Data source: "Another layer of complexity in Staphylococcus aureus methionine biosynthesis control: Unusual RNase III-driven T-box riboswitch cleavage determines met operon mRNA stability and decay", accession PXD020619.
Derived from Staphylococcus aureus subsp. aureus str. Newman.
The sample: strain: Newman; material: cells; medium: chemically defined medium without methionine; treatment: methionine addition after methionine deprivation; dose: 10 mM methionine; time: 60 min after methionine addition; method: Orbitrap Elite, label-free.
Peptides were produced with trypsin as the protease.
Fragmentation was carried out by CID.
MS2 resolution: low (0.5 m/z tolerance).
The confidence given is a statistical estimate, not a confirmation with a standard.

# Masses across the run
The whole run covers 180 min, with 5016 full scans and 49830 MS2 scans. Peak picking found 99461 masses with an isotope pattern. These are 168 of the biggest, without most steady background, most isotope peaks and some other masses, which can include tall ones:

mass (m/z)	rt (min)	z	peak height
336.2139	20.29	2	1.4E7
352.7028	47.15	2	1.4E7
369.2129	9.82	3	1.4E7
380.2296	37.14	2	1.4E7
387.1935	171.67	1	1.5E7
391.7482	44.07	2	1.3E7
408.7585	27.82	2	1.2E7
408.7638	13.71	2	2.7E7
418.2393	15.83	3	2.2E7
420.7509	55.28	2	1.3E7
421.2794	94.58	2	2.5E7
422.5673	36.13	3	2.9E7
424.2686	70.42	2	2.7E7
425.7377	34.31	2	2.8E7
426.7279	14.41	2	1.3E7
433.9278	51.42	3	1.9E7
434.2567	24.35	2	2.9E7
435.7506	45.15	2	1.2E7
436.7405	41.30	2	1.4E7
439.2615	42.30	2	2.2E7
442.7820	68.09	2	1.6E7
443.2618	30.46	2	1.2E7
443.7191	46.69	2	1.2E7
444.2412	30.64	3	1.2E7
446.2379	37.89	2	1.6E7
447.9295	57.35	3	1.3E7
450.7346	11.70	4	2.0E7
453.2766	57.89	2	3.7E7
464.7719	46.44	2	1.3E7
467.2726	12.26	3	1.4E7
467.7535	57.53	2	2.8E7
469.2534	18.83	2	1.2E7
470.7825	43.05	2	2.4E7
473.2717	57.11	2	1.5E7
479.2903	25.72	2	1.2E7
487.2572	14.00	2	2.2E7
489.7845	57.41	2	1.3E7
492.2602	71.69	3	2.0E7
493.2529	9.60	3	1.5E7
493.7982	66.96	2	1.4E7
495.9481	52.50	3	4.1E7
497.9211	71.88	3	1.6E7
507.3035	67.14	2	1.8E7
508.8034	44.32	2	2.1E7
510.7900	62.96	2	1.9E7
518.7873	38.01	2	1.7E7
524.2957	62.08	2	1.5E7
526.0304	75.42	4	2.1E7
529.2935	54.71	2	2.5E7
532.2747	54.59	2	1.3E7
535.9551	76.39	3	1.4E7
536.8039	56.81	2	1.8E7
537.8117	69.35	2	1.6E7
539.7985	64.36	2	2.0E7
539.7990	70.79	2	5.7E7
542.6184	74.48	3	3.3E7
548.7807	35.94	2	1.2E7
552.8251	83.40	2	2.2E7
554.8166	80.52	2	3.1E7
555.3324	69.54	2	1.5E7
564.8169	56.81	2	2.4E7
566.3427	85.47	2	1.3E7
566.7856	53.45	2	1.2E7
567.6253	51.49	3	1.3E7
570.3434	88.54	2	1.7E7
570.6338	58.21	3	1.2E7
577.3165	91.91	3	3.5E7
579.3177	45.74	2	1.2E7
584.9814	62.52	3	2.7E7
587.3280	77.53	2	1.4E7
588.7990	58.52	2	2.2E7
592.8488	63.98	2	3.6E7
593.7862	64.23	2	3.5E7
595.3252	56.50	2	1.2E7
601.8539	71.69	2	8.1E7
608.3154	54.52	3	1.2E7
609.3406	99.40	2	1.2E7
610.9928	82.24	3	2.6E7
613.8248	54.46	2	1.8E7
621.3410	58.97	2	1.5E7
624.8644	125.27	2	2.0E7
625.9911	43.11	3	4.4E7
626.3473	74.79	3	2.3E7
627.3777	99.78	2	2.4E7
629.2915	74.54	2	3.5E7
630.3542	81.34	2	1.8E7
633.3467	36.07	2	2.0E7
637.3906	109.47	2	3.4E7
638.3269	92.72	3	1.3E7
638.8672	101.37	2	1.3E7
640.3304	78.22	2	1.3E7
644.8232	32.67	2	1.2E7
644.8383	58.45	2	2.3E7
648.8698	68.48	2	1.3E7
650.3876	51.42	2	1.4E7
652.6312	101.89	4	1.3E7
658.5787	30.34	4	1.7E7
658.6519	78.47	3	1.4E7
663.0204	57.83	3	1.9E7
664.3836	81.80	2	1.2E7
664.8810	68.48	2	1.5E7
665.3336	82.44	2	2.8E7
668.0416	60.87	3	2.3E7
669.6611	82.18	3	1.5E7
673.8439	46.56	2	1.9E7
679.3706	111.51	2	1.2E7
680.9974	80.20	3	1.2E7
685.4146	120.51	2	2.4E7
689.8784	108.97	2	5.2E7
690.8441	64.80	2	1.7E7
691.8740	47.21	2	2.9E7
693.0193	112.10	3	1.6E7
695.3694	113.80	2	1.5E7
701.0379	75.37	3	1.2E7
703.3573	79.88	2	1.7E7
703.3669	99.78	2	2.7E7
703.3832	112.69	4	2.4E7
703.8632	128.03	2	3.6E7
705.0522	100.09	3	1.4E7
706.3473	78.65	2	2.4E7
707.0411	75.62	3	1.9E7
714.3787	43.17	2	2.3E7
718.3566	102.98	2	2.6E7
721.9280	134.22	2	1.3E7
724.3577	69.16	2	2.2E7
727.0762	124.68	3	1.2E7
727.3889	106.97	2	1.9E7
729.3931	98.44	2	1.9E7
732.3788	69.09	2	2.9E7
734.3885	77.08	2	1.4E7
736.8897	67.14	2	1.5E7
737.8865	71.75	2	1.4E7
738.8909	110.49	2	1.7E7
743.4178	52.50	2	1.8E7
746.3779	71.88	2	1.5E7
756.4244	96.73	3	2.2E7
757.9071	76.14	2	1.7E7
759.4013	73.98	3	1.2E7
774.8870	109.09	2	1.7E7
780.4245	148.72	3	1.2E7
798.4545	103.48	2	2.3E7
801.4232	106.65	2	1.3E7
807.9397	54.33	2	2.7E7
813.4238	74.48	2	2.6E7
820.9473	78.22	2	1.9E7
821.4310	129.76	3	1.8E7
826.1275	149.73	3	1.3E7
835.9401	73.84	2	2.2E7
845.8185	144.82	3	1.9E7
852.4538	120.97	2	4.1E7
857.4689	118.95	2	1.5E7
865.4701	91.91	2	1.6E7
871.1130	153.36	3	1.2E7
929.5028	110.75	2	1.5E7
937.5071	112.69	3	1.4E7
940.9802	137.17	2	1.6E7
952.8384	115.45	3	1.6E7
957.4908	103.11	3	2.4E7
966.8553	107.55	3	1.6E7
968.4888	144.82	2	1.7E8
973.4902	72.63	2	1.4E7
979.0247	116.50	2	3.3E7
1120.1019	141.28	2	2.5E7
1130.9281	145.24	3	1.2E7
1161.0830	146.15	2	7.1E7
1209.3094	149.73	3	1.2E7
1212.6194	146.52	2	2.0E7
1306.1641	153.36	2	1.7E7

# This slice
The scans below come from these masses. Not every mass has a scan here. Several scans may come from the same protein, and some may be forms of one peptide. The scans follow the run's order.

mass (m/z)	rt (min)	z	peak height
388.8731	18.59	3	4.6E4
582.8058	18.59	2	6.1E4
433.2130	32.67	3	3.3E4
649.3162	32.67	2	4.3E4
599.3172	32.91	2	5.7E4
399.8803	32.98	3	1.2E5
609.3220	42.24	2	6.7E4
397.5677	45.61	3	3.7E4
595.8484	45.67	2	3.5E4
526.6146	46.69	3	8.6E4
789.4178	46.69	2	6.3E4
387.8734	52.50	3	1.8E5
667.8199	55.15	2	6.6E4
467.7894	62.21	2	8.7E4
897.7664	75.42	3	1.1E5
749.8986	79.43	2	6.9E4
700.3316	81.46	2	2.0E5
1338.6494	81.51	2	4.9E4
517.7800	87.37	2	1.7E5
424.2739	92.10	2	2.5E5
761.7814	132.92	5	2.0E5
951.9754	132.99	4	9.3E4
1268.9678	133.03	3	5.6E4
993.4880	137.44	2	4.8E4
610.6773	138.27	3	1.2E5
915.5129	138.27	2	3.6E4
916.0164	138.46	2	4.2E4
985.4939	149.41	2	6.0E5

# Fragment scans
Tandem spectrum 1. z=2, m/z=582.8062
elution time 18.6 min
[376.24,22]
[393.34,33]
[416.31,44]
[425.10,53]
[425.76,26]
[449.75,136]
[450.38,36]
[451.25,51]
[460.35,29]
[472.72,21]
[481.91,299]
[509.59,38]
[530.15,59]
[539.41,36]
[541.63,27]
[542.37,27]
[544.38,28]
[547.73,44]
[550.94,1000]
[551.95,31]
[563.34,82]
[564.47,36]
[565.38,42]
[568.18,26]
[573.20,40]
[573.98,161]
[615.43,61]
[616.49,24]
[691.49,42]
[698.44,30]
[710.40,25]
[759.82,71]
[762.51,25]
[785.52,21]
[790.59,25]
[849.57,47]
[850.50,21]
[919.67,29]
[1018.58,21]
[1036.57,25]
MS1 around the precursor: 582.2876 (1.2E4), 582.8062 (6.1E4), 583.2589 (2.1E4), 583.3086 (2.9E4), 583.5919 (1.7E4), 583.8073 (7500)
Annotated peaks: 481.91 y8^2, 573.98 prec-18^2, 615.43 y5, 849.57 y7, 416.31 y3, 544.38 y4, 762.51 y6, 616.49 y5 isotope, 850.50 y7 isotope, 1018.58 b9
Peptide matches:
1. SDLSM[Oxidation]AQLRK (almost certain)
From: Pyrroline-5-carboxylate reductase (proC, Q99TZ0)

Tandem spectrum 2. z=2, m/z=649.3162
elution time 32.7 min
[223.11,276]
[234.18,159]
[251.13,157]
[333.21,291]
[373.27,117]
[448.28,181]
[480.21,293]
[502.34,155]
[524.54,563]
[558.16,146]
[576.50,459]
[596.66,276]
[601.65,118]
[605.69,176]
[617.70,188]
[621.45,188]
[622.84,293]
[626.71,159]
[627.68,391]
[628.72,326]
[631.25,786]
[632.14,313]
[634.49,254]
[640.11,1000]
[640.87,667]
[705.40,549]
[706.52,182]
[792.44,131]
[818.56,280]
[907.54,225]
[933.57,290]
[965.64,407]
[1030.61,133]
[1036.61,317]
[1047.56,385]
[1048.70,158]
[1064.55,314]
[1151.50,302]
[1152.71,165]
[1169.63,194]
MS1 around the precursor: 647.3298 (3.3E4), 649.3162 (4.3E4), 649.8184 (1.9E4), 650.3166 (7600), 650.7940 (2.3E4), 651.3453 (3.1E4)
Annotated peaks: 640.11 prec-18^2, 524.54 y9^2, 705.40 y6, 576.50 y5, 1047.56 y9, 1064.55 b9, 1151.50 b10, 480.21 b4, 333.21 y3, 933.57 y8, 818.56 y7, 223.11 a2, 706.52 y6 isotope, 448.28 y4, 234.18 y2, 1048.70 y9 isotope, 251.13 b2, 1030.61 y9-17
Peptide matches:
1. SYNDIEKDVSK (almost certain)
From: Uncharacterized protein (NWMN_1435, A0A0H3K8Q2)

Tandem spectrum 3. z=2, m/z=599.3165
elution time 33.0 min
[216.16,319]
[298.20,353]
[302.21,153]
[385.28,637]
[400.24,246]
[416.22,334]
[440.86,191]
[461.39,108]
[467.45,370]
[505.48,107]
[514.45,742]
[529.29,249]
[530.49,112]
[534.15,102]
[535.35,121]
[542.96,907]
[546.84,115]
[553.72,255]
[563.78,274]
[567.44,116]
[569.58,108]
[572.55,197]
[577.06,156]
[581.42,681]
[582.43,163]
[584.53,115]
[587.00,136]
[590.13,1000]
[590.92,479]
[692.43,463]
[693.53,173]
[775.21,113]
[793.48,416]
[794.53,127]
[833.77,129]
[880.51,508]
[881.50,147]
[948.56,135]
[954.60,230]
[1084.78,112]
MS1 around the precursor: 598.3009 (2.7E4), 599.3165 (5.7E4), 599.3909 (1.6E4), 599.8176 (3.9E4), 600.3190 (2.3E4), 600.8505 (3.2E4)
Annotated peaks: 590.13 prec-18^2, 542.96 y9^2, 514.45 y8^2, 880.51 y7, 692.43 y5, 793.48 y6, 529.29 y4, 400.24 y3, 954.60 b8, 440.86 y7^2, 693.53 y5 isotope, 881.50 y7 isotope, 794.53 y6 isotope, 530.49 y4 isotope, 505.48 y8-18^2
Peptide matches:
1. IGFSTYERPK (almost certain)
From: ATP-dependent helicase/nuclease subunit A (addA, A6QFH8)

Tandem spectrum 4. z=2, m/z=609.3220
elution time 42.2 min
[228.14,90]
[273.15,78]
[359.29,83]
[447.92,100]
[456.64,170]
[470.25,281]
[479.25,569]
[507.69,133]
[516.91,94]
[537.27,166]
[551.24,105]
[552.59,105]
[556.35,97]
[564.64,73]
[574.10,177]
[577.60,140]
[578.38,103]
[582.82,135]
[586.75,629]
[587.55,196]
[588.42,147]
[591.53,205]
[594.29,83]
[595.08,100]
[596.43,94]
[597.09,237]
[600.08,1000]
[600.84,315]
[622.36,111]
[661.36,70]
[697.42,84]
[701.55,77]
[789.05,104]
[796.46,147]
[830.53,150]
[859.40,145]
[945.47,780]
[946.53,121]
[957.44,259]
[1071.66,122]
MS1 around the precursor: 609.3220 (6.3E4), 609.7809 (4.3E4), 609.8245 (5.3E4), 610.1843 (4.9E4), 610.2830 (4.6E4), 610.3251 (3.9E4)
Annotated peaks: 600.08 prec-18^2, 945.47 y8, 537.27 y9^2, 830.53 y7, 588.42 y5, 859.40 b7, 1071.66 b9, 946.53 y8 isotope, 228.14 y2-18, 359.29 y3, 273.15 b2, 701.55 y6
Peptide matches:
1. [Carbamidomethyl]-SKDEINDLVK (more likely than not)
2. SK[Carbamidomethyl]DEINDLVK (less likely)
Too few site-determining ions to place the modification firmly.
From: Pyrroline-5-carboxylate reductase (proC, Q99TZ0), if the peptide is right

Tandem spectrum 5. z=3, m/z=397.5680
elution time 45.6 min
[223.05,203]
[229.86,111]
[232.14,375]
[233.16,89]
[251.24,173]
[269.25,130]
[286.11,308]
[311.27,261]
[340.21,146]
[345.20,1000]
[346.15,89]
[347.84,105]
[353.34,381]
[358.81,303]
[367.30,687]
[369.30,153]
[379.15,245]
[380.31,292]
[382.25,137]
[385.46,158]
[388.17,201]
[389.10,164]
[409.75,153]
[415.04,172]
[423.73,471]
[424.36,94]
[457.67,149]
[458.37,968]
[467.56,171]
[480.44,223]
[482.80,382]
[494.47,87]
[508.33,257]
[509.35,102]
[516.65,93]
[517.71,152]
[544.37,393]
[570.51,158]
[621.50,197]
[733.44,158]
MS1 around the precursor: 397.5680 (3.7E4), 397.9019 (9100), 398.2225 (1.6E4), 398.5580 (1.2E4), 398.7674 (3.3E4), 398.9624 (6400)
Annotated peaks: 345.20 y3, 458.37 y4, 367.30 b6^2, 423.73 b7^2, 232.14 y2, 286.11 b5^2, 311.27 y5^2 or b3-18, 480.44 b8^2, 621.50 y5, 570.51 b5, 733.44 b6
Peptide matches:
1. AKEQLYLIGR (almost certain)
From: ATP-dependent helicase/nuclease subunit A (addA, A6QFH8)

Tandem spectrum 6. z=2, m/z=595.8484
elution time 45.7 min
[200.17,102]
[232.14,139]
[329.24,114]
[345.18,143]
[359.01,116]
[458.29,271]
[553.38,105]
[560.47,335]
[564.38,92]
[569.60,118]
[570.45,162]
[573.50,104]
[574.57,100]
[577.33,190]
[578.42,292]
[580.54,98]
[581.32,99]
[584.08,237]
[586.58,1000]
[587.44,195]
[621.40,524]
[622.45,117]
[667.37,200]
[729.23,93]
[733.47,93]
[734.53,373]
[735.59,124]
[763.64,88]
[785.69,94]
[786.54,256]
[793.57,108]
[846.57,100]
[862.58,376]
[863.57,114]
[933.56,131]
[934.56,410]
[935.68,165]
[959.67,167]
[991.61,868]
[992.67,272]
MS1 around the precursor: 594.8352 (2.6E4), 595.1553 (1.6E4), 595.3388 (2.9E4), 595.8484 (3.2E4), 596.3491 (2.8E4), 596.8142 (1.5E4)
Same neutral mass as scan 5, in a different charge state and at about the same time. Recurring here: that scan's b5, b6, y2, y3, y4 and y5.
Annotated peaks: 586.58 prec-18^2, 991.61 y8, 621.40 y5, 862.58 y7, 734.53 y6, 560.47 y9^2, 992.67 y8 isotope, 458.29 y4, 959.67 b8, 570.45 b5, 345.18 y3, 232.14 y2, 735.59 y6 isotope, 622.45 y5 isotope, 863.57 y7 isotope, 329.24 b3, 553.38 b5-17, 200.17 b2, 846.57 b7, 733.47 b6
Peptide matches:
1. AKEQLYLIGR (almost certain)
From: ATP-dependent helicase/nuclease subunit A (addA, A6QFH8)

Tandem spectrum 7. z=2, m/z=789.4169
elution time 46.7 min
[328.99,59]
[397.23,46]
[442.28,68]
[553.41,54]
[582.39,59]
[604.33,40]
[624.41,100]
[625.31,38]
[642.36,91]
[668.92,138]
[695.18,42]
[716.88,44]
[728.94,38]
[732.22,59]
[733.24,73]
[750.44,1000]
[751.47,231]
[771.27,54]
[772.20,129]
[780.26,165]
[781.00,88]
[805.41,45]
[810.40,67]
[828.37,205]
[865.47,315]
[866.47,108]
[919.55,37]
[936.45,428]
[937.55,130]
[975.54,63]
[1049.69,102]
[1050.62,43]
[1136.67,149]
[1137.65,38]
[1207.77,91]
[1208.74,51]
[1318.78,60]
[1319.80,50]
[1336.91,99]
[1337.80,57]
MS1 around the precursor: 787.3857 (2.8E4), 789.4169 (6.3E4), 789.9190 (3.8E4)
Annotated peaks: 750.44 y7, 936.45 y9, 865.47 y8, 751.47 y7 isotope, 828.37 b8, 780.26 prec-18^2, 1136.67 y11, 668.92 y13^2, 937.55 y9 isotope, 866.47 y8 isotope, 1049.69 y10, 624.41 b6-18, 1336.91 y13, 1207.77 y12, 642.36 b6, 442.28 b4, 810.40 b8-18, 582.39 y5, 1337.80 y13 isotope, 1208.74 y12 isotope, 397.23 y3, 1050.62 y10 isotope, 604.33 y12^2, 1137.65 y11 isotope, 919.55 y9-17
Peptide matches:
1. IQEASIADPANAHLK (almost certain)
From: ATP-dependent helicase/nuclease subunit A (addA, A6QFH8)

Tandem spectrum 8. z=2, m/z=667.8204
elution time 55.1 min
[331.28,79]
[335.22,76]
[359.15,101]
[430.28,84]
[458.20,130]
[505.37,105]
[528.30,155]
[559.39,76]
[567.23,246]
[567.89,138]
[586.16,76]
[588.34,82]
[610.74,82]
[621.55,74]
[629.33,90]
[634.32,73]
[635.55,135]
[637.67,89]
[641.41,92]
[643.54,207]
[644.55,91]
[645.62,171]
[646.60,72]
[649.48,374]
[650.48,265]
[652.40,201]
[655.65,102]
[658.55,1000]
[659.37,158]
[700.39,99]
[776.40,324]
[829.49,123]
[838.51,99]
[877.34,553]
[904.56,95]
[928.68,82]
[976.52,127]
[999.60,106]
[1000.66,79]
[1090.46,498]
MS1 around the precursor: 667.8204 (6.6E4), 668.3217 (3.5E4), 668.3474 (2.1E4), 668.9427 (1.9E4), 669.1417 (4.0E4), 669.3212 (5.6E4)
Annotated peaks: 658.55 prec-18^2, 877.34 y7, 1090.46 y9, 776.40 y6, 458.20 b4, 976.52 y8, 359.15 b3, 629.33 b6-17, 430.28 a4 or y7-18^2, 588.34 y4, 331.28 a3, 559.39 b5
Peptide matches:
1. LMNVTSTYYDK (almost certain)
From: Uncharacterized protein (NWMN_1435, A0A0H3K8Q2)

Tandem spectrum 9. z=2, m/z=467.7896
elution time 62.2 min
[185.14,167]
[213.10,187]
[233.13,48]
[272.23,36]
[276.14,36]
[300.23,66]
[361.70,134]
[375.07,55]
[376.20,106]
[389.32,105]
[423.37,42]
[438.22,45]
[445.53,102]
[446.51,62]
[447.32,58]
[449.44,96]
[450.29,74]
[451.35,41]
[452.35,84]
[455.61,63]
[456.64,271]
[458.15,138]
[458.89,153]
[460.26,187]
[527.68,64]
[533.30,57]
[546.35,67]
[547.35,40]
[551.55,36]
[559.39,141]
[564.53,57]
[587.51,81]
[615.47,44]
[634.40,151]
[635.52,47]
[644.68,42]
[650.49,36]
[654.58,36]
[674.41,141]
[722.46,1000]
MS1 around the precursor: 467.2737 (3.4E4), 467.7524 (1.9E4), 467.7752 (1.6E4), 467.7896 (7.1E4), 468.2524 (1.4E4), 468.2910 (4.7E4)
Annotated peaks: 722.46 y6, 213.10 b2, 460.26 y4, 185.14 a2, 458.89 prec-18^2, 559.39 y5, 361.70 y6^2, 376.20 b3, 389.32 y3, 546.35 b5, 276.14 y2
Peptide matches:
1. LVYVALTR (almost certain)
From: ATP-dependent helicase/nuclease subunit A (addA, A6QFH8)

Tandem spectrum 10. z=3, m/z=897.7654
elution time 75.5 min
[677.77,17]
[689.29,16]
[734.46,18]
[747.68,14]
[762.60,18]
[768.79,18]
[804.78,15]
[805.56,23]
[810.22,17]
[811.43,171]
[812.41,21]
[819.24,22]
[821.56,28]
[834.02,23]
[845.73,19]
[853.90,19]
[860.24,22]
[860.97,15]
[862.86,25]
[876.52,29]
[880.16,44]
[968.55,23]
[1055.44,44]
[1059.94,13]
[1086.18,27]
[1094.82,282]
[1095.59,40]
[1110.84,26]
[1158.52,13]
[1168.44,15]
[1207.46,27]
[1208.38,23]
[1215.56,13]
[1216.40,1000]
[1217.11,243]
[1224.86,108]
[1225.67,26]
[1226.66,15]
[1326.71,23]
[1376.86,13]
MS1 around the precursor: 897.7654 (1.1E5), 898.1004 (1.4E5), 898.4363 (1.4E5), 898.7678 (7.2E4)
Annotated peaks: 1216.40 y23^2, 811.43 y23^3, 1224.86 b23^2, 1055.44 y9, 821.56 y7, 1110.84 y21^2, 1326.71 y12, 819.24 b16^2
Peptide matches:
1. IM[Oxidation]PNTNAQVGHSVTGISFSNNFDPK (almost certain)
From: Pyrroline-5-carboxylate reductase (proC, Q99TZ0)

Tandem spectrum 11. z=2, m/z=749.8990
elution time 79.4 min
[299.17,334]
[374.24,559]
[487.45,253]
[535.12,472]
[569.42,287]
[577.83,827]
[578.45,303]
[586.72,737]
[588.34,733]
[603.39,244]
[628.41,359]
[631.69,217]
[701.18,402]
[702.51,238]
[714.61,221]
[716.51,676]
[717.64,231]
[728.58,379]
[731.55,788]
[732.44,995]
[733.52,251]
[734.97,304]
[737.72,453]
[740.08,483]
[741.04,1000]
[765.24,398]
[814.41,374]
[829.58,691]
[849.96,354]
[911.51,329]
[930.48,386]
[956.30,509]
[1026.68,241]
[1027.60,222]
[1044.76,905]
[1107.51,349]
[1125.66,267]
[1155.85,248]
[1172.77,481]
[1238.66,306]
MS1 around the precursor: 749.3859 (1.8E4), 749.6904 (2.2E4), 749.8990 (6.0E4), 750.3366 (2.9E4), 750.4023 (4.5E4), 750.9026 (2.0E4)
Annotated peaks: 741.04 prec-18^2, 1044.76 y9, 588.34 y5, 829.58 y7, 716.51 y6, 374.24 y3, 1172.77 y10, 930.48 y8, 299.17 a2, 911.51 b7, 1238.66 b10, 569.42 b4, 1125.66 b9, 487.45 y4, 1026.68 y9-18, 717.64 y6 isotope
Peptide matches:
1. YYQNTLQTILNK (almost certain)
From: ATP-dependent helicase/nuclease subunit A (addA, A6QFH8)

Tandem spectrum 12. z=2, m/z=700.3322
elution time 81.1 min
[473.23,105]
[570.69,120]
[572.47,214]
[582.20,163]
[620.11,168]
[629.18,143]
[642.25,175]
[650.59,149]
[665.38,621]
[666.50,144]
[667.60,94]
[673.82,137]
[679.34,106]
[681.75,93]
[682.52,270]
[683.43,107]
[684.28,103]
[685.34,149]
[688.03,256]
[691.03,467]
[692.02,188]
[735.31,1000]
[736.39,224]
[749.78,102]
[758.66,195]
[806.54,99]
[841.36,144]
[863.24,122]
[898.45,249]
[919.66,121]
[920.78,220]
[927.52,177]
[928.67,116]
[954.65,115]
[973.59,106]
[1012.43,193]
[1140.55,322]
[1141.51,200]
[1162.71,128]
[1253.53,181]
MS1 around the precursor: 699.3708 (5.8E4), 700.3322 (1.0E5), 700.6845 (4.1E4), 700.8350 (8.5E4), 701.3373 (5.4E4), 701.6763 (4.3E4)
Annotated peaks: 735.31 b6, 665.38 y5, 691.03 prec-18^2, 1140.55 b9, 898.45 b7, 736.39 b6 isotope, 1012.43 b8, 1253.53 b10, 927.52 y7, 620.11 b5, 666.50 y5 isotope, 928.67 y7 isotope, 473.23 b4
Peptide matches:
1. M[Oxidation]E[Dehydrated]TIFDYNQIK (more likely than not)
2. M[Oxidation]ET[Dehydrated]IFDYNQIK (less likely)
Too few site-determining ions to place the modification firmly.
From: 3-hydroxyacyl-[acyl-carrier-protein] dehydratase FabZ (fabZ, A6QIU3)

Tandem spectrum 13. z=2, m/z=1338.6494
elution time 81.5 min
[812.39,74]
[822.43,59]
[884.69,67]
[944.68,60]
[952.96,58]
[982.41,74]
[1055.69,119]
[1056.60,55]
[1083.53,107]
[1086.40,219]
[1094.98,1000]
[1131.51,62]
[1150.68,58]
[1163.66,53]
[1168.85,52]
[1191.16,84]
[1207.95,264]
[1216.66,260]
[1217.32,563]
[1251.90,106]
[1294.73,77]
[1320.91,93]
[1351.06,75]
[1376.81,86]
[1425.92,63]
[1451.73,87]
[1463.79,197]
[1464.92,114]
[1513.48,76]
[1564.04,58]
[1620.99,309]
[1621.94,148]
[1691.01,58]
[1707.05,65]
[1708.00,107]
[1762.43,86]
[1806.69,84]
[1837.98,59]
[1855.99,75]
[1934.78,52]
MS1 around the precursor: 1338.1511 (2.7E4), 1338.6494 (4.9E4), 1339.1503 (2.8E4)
Annotated peaks: 1620.99 b16, 1216.66 y23^2, 1086.40 b21^2, 1621.94 b16 isotope, 1708.00 y16 or b17, 822.43 y7, 1837.98 b18-17, 1163.66 b11
Peptide matches:
1. IMPNTNAQVGHSVTGISFSNN[Deamidated]FDPK (less likely)
2. IMPN[Deamidated]TNAQVGHSVTGISFSNNFDPK (less likely)
3. IMPNTNAQVGHSVTGISFSN[Deamidated]NFDPK (less likely)
4. IMPNTN[Deamidated]AQVGHSVTGISFSNNFDPK (less likely)
From: Pyrroline-5-carboxylate reductase (proC, Q99TZ0), if the peptide is right

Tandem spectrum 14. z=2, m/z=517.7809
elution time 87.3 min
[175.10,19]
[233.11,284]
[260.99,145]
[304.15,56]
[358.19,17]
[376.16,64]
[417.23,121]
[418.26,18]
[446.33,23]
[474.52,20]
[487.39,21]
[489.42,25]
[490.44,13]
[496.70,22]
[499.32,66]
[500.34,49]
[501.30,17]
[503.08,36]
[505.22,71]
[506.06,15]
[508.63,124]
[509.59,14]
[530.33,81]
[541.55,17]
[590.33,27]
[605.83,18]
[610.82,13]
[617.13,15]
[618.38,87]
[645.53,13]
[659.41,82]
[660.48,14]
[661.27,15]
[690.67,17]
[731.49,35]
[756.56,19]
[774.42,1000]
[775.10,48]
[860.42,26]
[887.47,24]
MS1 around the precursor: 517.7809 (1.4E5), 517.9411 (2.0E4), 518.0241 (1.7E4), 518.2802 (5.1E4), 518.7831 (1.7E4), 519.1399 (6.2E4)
Annotated peaks: 774.42 y6, 233.11 a2, 260.99 b2, 508.63 prec-18^2, 417.23 y3, 618.38 b5, 659.41 y5, 530.33 y4, 505.22 b4, 376.16 b3, 304.15 y2, 731.49 b6, 590.33 a5, 860.42 b7, 887.47 y7, 175.10 y1, 418.26 y3 isotope, 506.06 b4 isotope, 660.48 y5 isotope
Peptide matches:
1. FIDELIER (almost certain)
From: ATP-dependent helicase/nuclease subunit A (addA, A6QFH8)

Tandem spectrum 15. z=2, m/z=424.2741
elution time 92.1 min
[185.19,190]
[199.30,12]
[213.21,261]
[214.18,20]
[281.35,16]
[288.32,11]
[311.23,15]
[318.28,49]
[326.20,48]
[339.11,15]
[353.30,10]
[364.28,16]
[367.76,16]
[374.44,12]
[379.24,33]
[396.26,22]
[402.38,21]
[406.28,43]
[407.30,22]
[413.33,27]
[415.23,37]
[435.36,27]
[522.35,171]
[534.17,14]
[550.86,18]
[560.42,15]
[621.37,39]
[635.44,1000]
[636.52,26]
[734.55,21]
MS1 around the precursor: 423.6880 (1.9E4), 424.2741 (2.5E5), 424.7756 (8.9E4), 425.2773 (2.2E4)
Annotated peaks: 635.44 y5, 213.21 b2, 185.19 a2, 522.35 y4, 318.28 y5^2, 326.20 b3, 415.23 prec-18^2, 435.36 y3, 413.33 b4, 636.52 y5 isotope, 396.26 b4-17, 734.55 y6, 560.42 b5
Peptide matches:
1. LVLSFLR (almost certain)
From: ATP-dependent helicase/nuclease subunit A (addA, A6QFH8)

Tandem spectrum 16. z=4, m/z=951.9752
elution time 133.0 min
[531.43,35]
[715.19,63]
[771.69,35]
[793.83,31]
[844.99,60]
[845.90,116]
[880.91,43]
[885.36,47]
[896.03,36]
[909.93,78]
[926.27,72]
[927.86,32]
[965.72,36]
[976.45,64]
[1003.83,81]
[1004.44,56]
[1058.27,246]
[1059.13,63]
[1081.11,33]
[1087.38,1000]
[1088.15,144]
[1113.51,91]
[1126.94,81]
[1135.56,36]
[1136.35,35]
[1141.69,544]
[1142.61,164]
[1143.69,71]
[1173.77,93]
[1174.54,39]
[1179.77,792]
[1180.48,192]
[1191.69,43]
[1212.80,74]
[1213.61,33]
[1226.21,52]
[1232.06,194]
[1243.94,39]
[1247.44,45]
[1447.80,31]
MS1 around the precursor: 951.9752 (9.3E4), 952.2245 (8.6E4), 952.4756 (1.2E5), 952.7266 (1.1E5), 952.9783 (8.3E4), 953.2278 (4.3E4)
Annotated peaks: 1141.69 y30^3, 1180.48 b21-18^2 or b21-17^2, 1003.83 y27^3, 1126.94 y20^2, 844.99 y15^2, 1247.44 y22^2, 531.43 y5, 927.86 b17^2
Peptide matches:
1. LGVNYSYDDATLLKDADYVFLGTKPHDFDALATR (highly likely)
From: Pyrroline-5-carboxylate reductase (proC, Q99TZ0)

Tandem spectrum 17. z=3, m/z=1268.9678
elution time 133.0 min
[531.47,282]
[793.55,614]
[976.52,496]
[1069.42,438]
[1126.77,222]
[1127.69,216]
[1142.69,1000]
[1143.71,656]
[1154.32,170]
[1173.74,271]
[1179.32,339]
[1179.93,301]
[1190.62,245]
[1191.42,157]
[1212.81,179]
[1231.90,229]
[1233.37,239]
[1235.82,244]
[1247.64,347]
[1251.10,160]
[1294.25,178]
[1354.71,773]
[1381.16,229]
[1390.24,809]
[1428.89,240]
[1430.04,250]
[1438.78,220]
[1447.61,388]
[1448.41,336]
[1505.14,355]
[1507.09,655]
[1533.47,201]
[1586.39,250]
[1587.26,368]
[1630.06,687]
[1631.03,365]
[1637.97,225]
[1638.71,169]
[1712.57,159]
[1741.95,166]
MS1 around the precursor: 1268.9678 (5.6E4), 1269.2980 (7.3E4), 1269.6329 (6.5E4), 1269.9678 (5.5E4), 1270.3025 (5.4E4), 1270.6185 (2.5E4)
The same neutral mass as scan 16, in a different charge state and at about the same time. The peaks in common include that scan's y5, y20^2 and y22^2.
Annotated peaks: 1142.69 y10, 1630.06 y29^2, 1143.71 y10 isotope, 1507.09 b27^2, 793.55 y7, 1069.42 y19^2, 1447.61 y26^2, 1505.14 y27^2, 1247.64 y22^2, 1179.32 y31^3, 531.47 y5, 1430.04 y13 isotope, 1586.39 y28^2, 1190.62 y21^2, 1428.89 y13, 1381.16 b25^2 or y25-18^2, 1637.97 b29^2, 1126.77 y20^2
Peptide matches:
1. LGVNYSYDDATLLKDADYVFLGTKPHDFDALATR (highly likely)
From: Pyrroline-5-carboxylate reductase (proC, Q99TZ0)

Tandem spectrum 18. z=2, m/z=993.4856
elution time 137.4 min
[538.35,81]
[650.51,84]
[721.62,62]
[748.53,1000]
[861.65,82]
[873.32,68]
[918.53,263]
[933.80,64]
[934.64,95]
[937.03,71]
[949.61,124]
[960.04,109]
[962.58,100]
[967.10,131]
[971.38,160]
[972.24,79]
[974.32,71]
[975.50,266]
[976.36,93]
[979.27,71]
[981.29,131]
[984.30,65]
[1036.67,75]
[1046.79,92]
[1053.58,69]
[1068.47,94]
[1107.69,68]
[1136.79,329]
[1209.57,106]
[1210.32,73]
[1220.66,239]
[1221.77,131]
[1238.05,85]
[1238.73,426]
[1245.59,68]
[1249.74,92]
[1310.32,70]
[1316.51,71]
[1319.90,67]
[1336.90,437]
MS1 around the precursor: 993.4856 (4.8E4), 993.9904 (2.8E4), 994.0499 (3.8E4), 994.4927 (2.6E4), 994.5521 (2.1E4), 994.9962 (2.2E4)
Annotated peaks: 748.53 y6, 1336.90 y12, 1238.73 b11, 1136.79 y10, 918.53 y8, 1220.66 b11-18, 1221.77 b11-18 isotope, 1068.47 b9, 1249.74 y11, 650.51 b5, 861.65 y7, 538.35 y4, 1107.69 b10-18, 1319.90 y12-17
Peptide matches:
1. DNC[Carbamidomethyl]FISIM[Oxidation]AGIPIDYIK (highly likely)
From: Pyrroline-5-carboxylate reductase (proC, Q99TZ0)

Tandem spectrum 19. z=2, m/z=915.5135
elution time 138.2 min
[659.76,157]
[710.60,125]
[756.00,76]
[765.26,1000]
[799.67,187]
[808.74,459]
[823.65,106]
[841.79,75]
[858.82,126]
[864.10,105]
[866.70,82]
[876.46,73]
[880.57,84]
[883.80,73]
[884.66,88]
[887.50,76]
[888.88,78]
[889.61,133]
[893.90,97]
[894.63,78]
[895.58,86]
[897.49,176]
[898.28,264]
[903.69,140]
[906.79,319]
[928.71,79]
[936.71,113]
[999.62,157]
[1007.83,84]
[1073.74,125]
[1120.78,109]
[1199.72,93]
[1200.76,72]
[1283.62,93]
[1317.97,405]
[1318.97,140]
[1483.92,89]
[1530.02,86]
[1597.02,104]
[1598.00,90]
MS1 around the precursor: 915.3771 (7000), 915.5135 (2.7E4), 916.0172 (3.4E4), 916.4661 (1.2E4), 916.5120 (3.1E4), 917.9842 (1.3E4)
Annotated peaks: 765.26 y13^2, 808.74 y14^2, 1317.97 y11, 906.79 prec-18^2, 659.76 y11^2, 1318.97 y11 isotope, 710.60 y6, 1073.74 y9, 936.71 y8, 1120.78 b10, 823.65 y7, 1597.02 b14, 1483.92 b13, 894.63 b8, 756.00 y13-18^2, 876.46 b8-18
Peptide matches:
1. LTSPNPFHLIYSILSK (almost certain)
From: ATP-dependent helicase/nuclease subunit A (addA, A6QFH8)

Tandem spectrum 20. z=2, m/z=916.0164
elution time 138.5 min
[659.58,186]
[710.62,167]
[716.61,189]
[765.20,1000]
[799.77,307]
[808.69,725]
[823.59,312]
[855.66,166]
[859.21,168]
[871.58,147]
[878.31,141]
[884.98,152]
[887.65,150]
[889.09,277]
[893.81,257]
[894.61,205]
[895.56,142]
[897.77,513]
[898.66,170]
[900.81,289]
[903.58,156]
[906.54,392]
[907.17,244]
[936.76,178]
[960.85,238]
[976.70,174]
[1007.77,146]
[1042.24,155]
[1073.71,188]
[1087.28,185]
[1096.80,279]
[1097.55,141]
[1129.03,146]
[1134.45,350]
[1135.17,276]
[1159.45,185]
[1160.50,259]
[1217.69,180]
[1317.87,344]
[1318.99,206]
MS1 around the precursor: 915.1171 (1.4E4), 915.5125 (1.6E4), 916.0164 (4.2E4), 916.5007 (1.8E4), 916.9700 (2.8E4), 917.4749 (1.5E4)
Annotated peaks: 765.20 y13^2, 808.69 y14^2, 906.54 prec-18^2, 1317.87 y11, 823.59 y7, 1318.99 y11 isotope, 716.61 y12^2, 1073.71 y9, 659.58 y11^2, 936.76 y8, 859.21 y15^2, 710.62 y6, 1007.77 b9
Peptide matches:
1. LTSPNPFHLIYSILSK picked at isotope +1 (almost certain)
From: ATP-dependent helicase/nuclease subunit A (addA, A6QFH8)

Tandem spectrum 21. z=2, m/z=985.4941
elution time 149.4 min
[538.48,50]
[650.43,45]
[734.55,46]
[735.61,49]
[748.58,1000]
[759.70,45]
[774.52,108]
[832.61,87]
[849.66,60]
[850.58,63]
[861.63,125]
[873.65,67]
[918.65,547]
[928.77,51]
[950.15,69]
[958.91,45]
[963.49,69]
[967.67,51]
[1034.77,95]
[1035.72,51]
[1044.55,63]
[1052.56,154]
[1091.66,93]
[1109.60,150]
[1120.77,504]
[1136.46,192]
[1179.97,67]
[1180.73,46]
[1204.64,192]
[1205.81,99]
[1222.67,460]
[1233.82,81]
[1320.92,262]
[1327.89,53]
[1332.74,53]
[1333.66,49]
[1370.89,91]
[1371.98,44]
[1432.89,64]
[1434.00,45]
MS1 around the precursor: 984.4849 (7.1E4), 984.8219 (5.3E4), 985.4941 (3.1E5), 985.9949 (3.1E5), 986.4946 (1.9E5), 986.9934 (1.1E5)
Against scan 18, this peptide measures about 15.98 Da lighter. Shared peaks include scan 18's b5, y4, y6, y7 and y8. Shifted by that mass: scan 18's b9 to 1052.56, b11 to 1222.67, y10 to 1120.77, y11 to 1233.82, y12 to 1320.92.
Annotated peaks: 748.58 y6, 918.65 y8, 1120.77 y10, 1222.67 b11, 1320.92 y12, 1204.64 b11-18, 1052.56 b9, 1109.60 b10, 861.63 y7, 1205.81 b11-18 isotope, 1091.66 b10-18, 832.61 b7-18, 1233.82 y11, 963.49 b8-18, 1432.89 b13, 850.58 b7, 538.48 y4, 650.43 b5
Peptide matches:
1. DNC[Carbamidomethyl]FISIMAGIPIDYIK (almost certain)
From: Pyrroline-5-carboxylate reductase (proC, Q99TZ0)

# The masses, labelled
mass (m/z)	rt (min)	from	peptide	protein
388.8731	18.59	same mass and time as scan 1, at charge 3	SDLSM[Oxidation]AQLRK	proC
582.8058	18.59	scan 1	SDLSM[Oxidation]AQLRK	proC
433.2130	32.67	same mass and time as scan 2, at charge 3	SYNDIEKDVSK	Uncharacterized protein (A0A0H3K8Q2)
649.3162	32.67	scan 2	SYNDIEKDVSK	Uncharacterized protein (A0A0H3K8Q2)
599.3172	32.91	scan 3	IGFSTYERPK	addA
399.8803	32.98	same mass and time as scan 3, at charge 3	IGFSTYERPK	addA
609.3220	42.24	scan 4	[Carbamidomethyl]-SKDEINDLVK (uncertain)	proC, if the peptide is right
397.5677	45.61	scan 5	AKEQLYLIGR	addA
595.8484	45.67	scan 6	AKEQLYLIGR	addA
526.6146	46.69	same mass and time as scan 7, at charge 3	IQEASIADPANAHLK	addA
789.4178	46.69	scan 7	IQEASIADPANAHLK	addA
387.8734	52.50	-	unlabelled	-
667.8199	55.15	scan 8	LMNVTSTYYDK	Uncharacterized protein (A0A0H3K8Q2)
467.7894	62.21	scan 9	LVYVALTR	addA
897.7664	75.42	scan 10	IM[Oxidation]PNTNAQVGHSVTGISFSNNFDPK	proC
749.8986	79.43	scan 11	YYQNTLQTILNK	addA
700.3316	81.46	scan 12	M[Oxidation]E[Dehydrated]TIFDYNQIK (site uncertain)	fabZ
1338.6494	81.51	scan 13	IMPNTNAQVGHSVTGISFSNN[Deamidated]FDPK (only a guess)	proC, if the peptide is right
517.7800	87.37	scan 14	FIDELIER	addA
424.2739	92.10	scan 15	LVLSFLR	addA
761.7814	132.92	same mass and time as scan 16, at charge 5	LGVNYSYDDATLLKDADYVFLGTKPHDFDALATR	proC
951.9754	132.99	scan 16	LGVNYSYDDATLLKDADYVFLGTKPHDFDALATR	proC
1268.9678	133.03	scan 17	LGVNYSYDDATLLKDADYVFLGTKPHDFDALATR	proC
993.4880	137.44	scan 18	DNC[Carbamidomethyl]FISIM[Oxidation]AGIPIDYIK	proC
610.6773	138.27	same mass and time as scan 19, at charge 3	LTSPNPFHLIYSILSK	addA
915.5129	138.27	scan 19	LTSPNPFHLIYSILSK	addA
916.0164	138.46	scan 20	LTSPNPFHLIYSILSK picked at isotope +1	addA
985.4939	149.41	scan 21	DNC[Carbamidomethyl]FISIMAGIPIDYIK	proC

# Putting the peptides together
- Scans 1, 10, 16, 17, 18 and 21: 4 peptides of Pyrroline-5-carboxylate reductase (proC, Q99TZ0). These scans cover residues 48-81, 89-105, 117-141 and 217-226 of its 271 residues. Scans 4 and 13 may belong here too.
- Scans 2 and 8: 2 peptides of Uncharacterized protein (NWMN_1435, A0A0H3K8Q2). These scans cover residues 79-89 and 96-106 of its 193 residues.
- Scans 3, 5, 6, 7, 9, 11, 14, 15, 19 and 20: 8 peptides of ATP-dependent helicase/nuclease subunit A (addA, A6QFH8). These scans cover residues 80-94, 612-618, 752-759, 854-871, 897-912, 1026-1035 and 1190-1201 of its 1217 residues.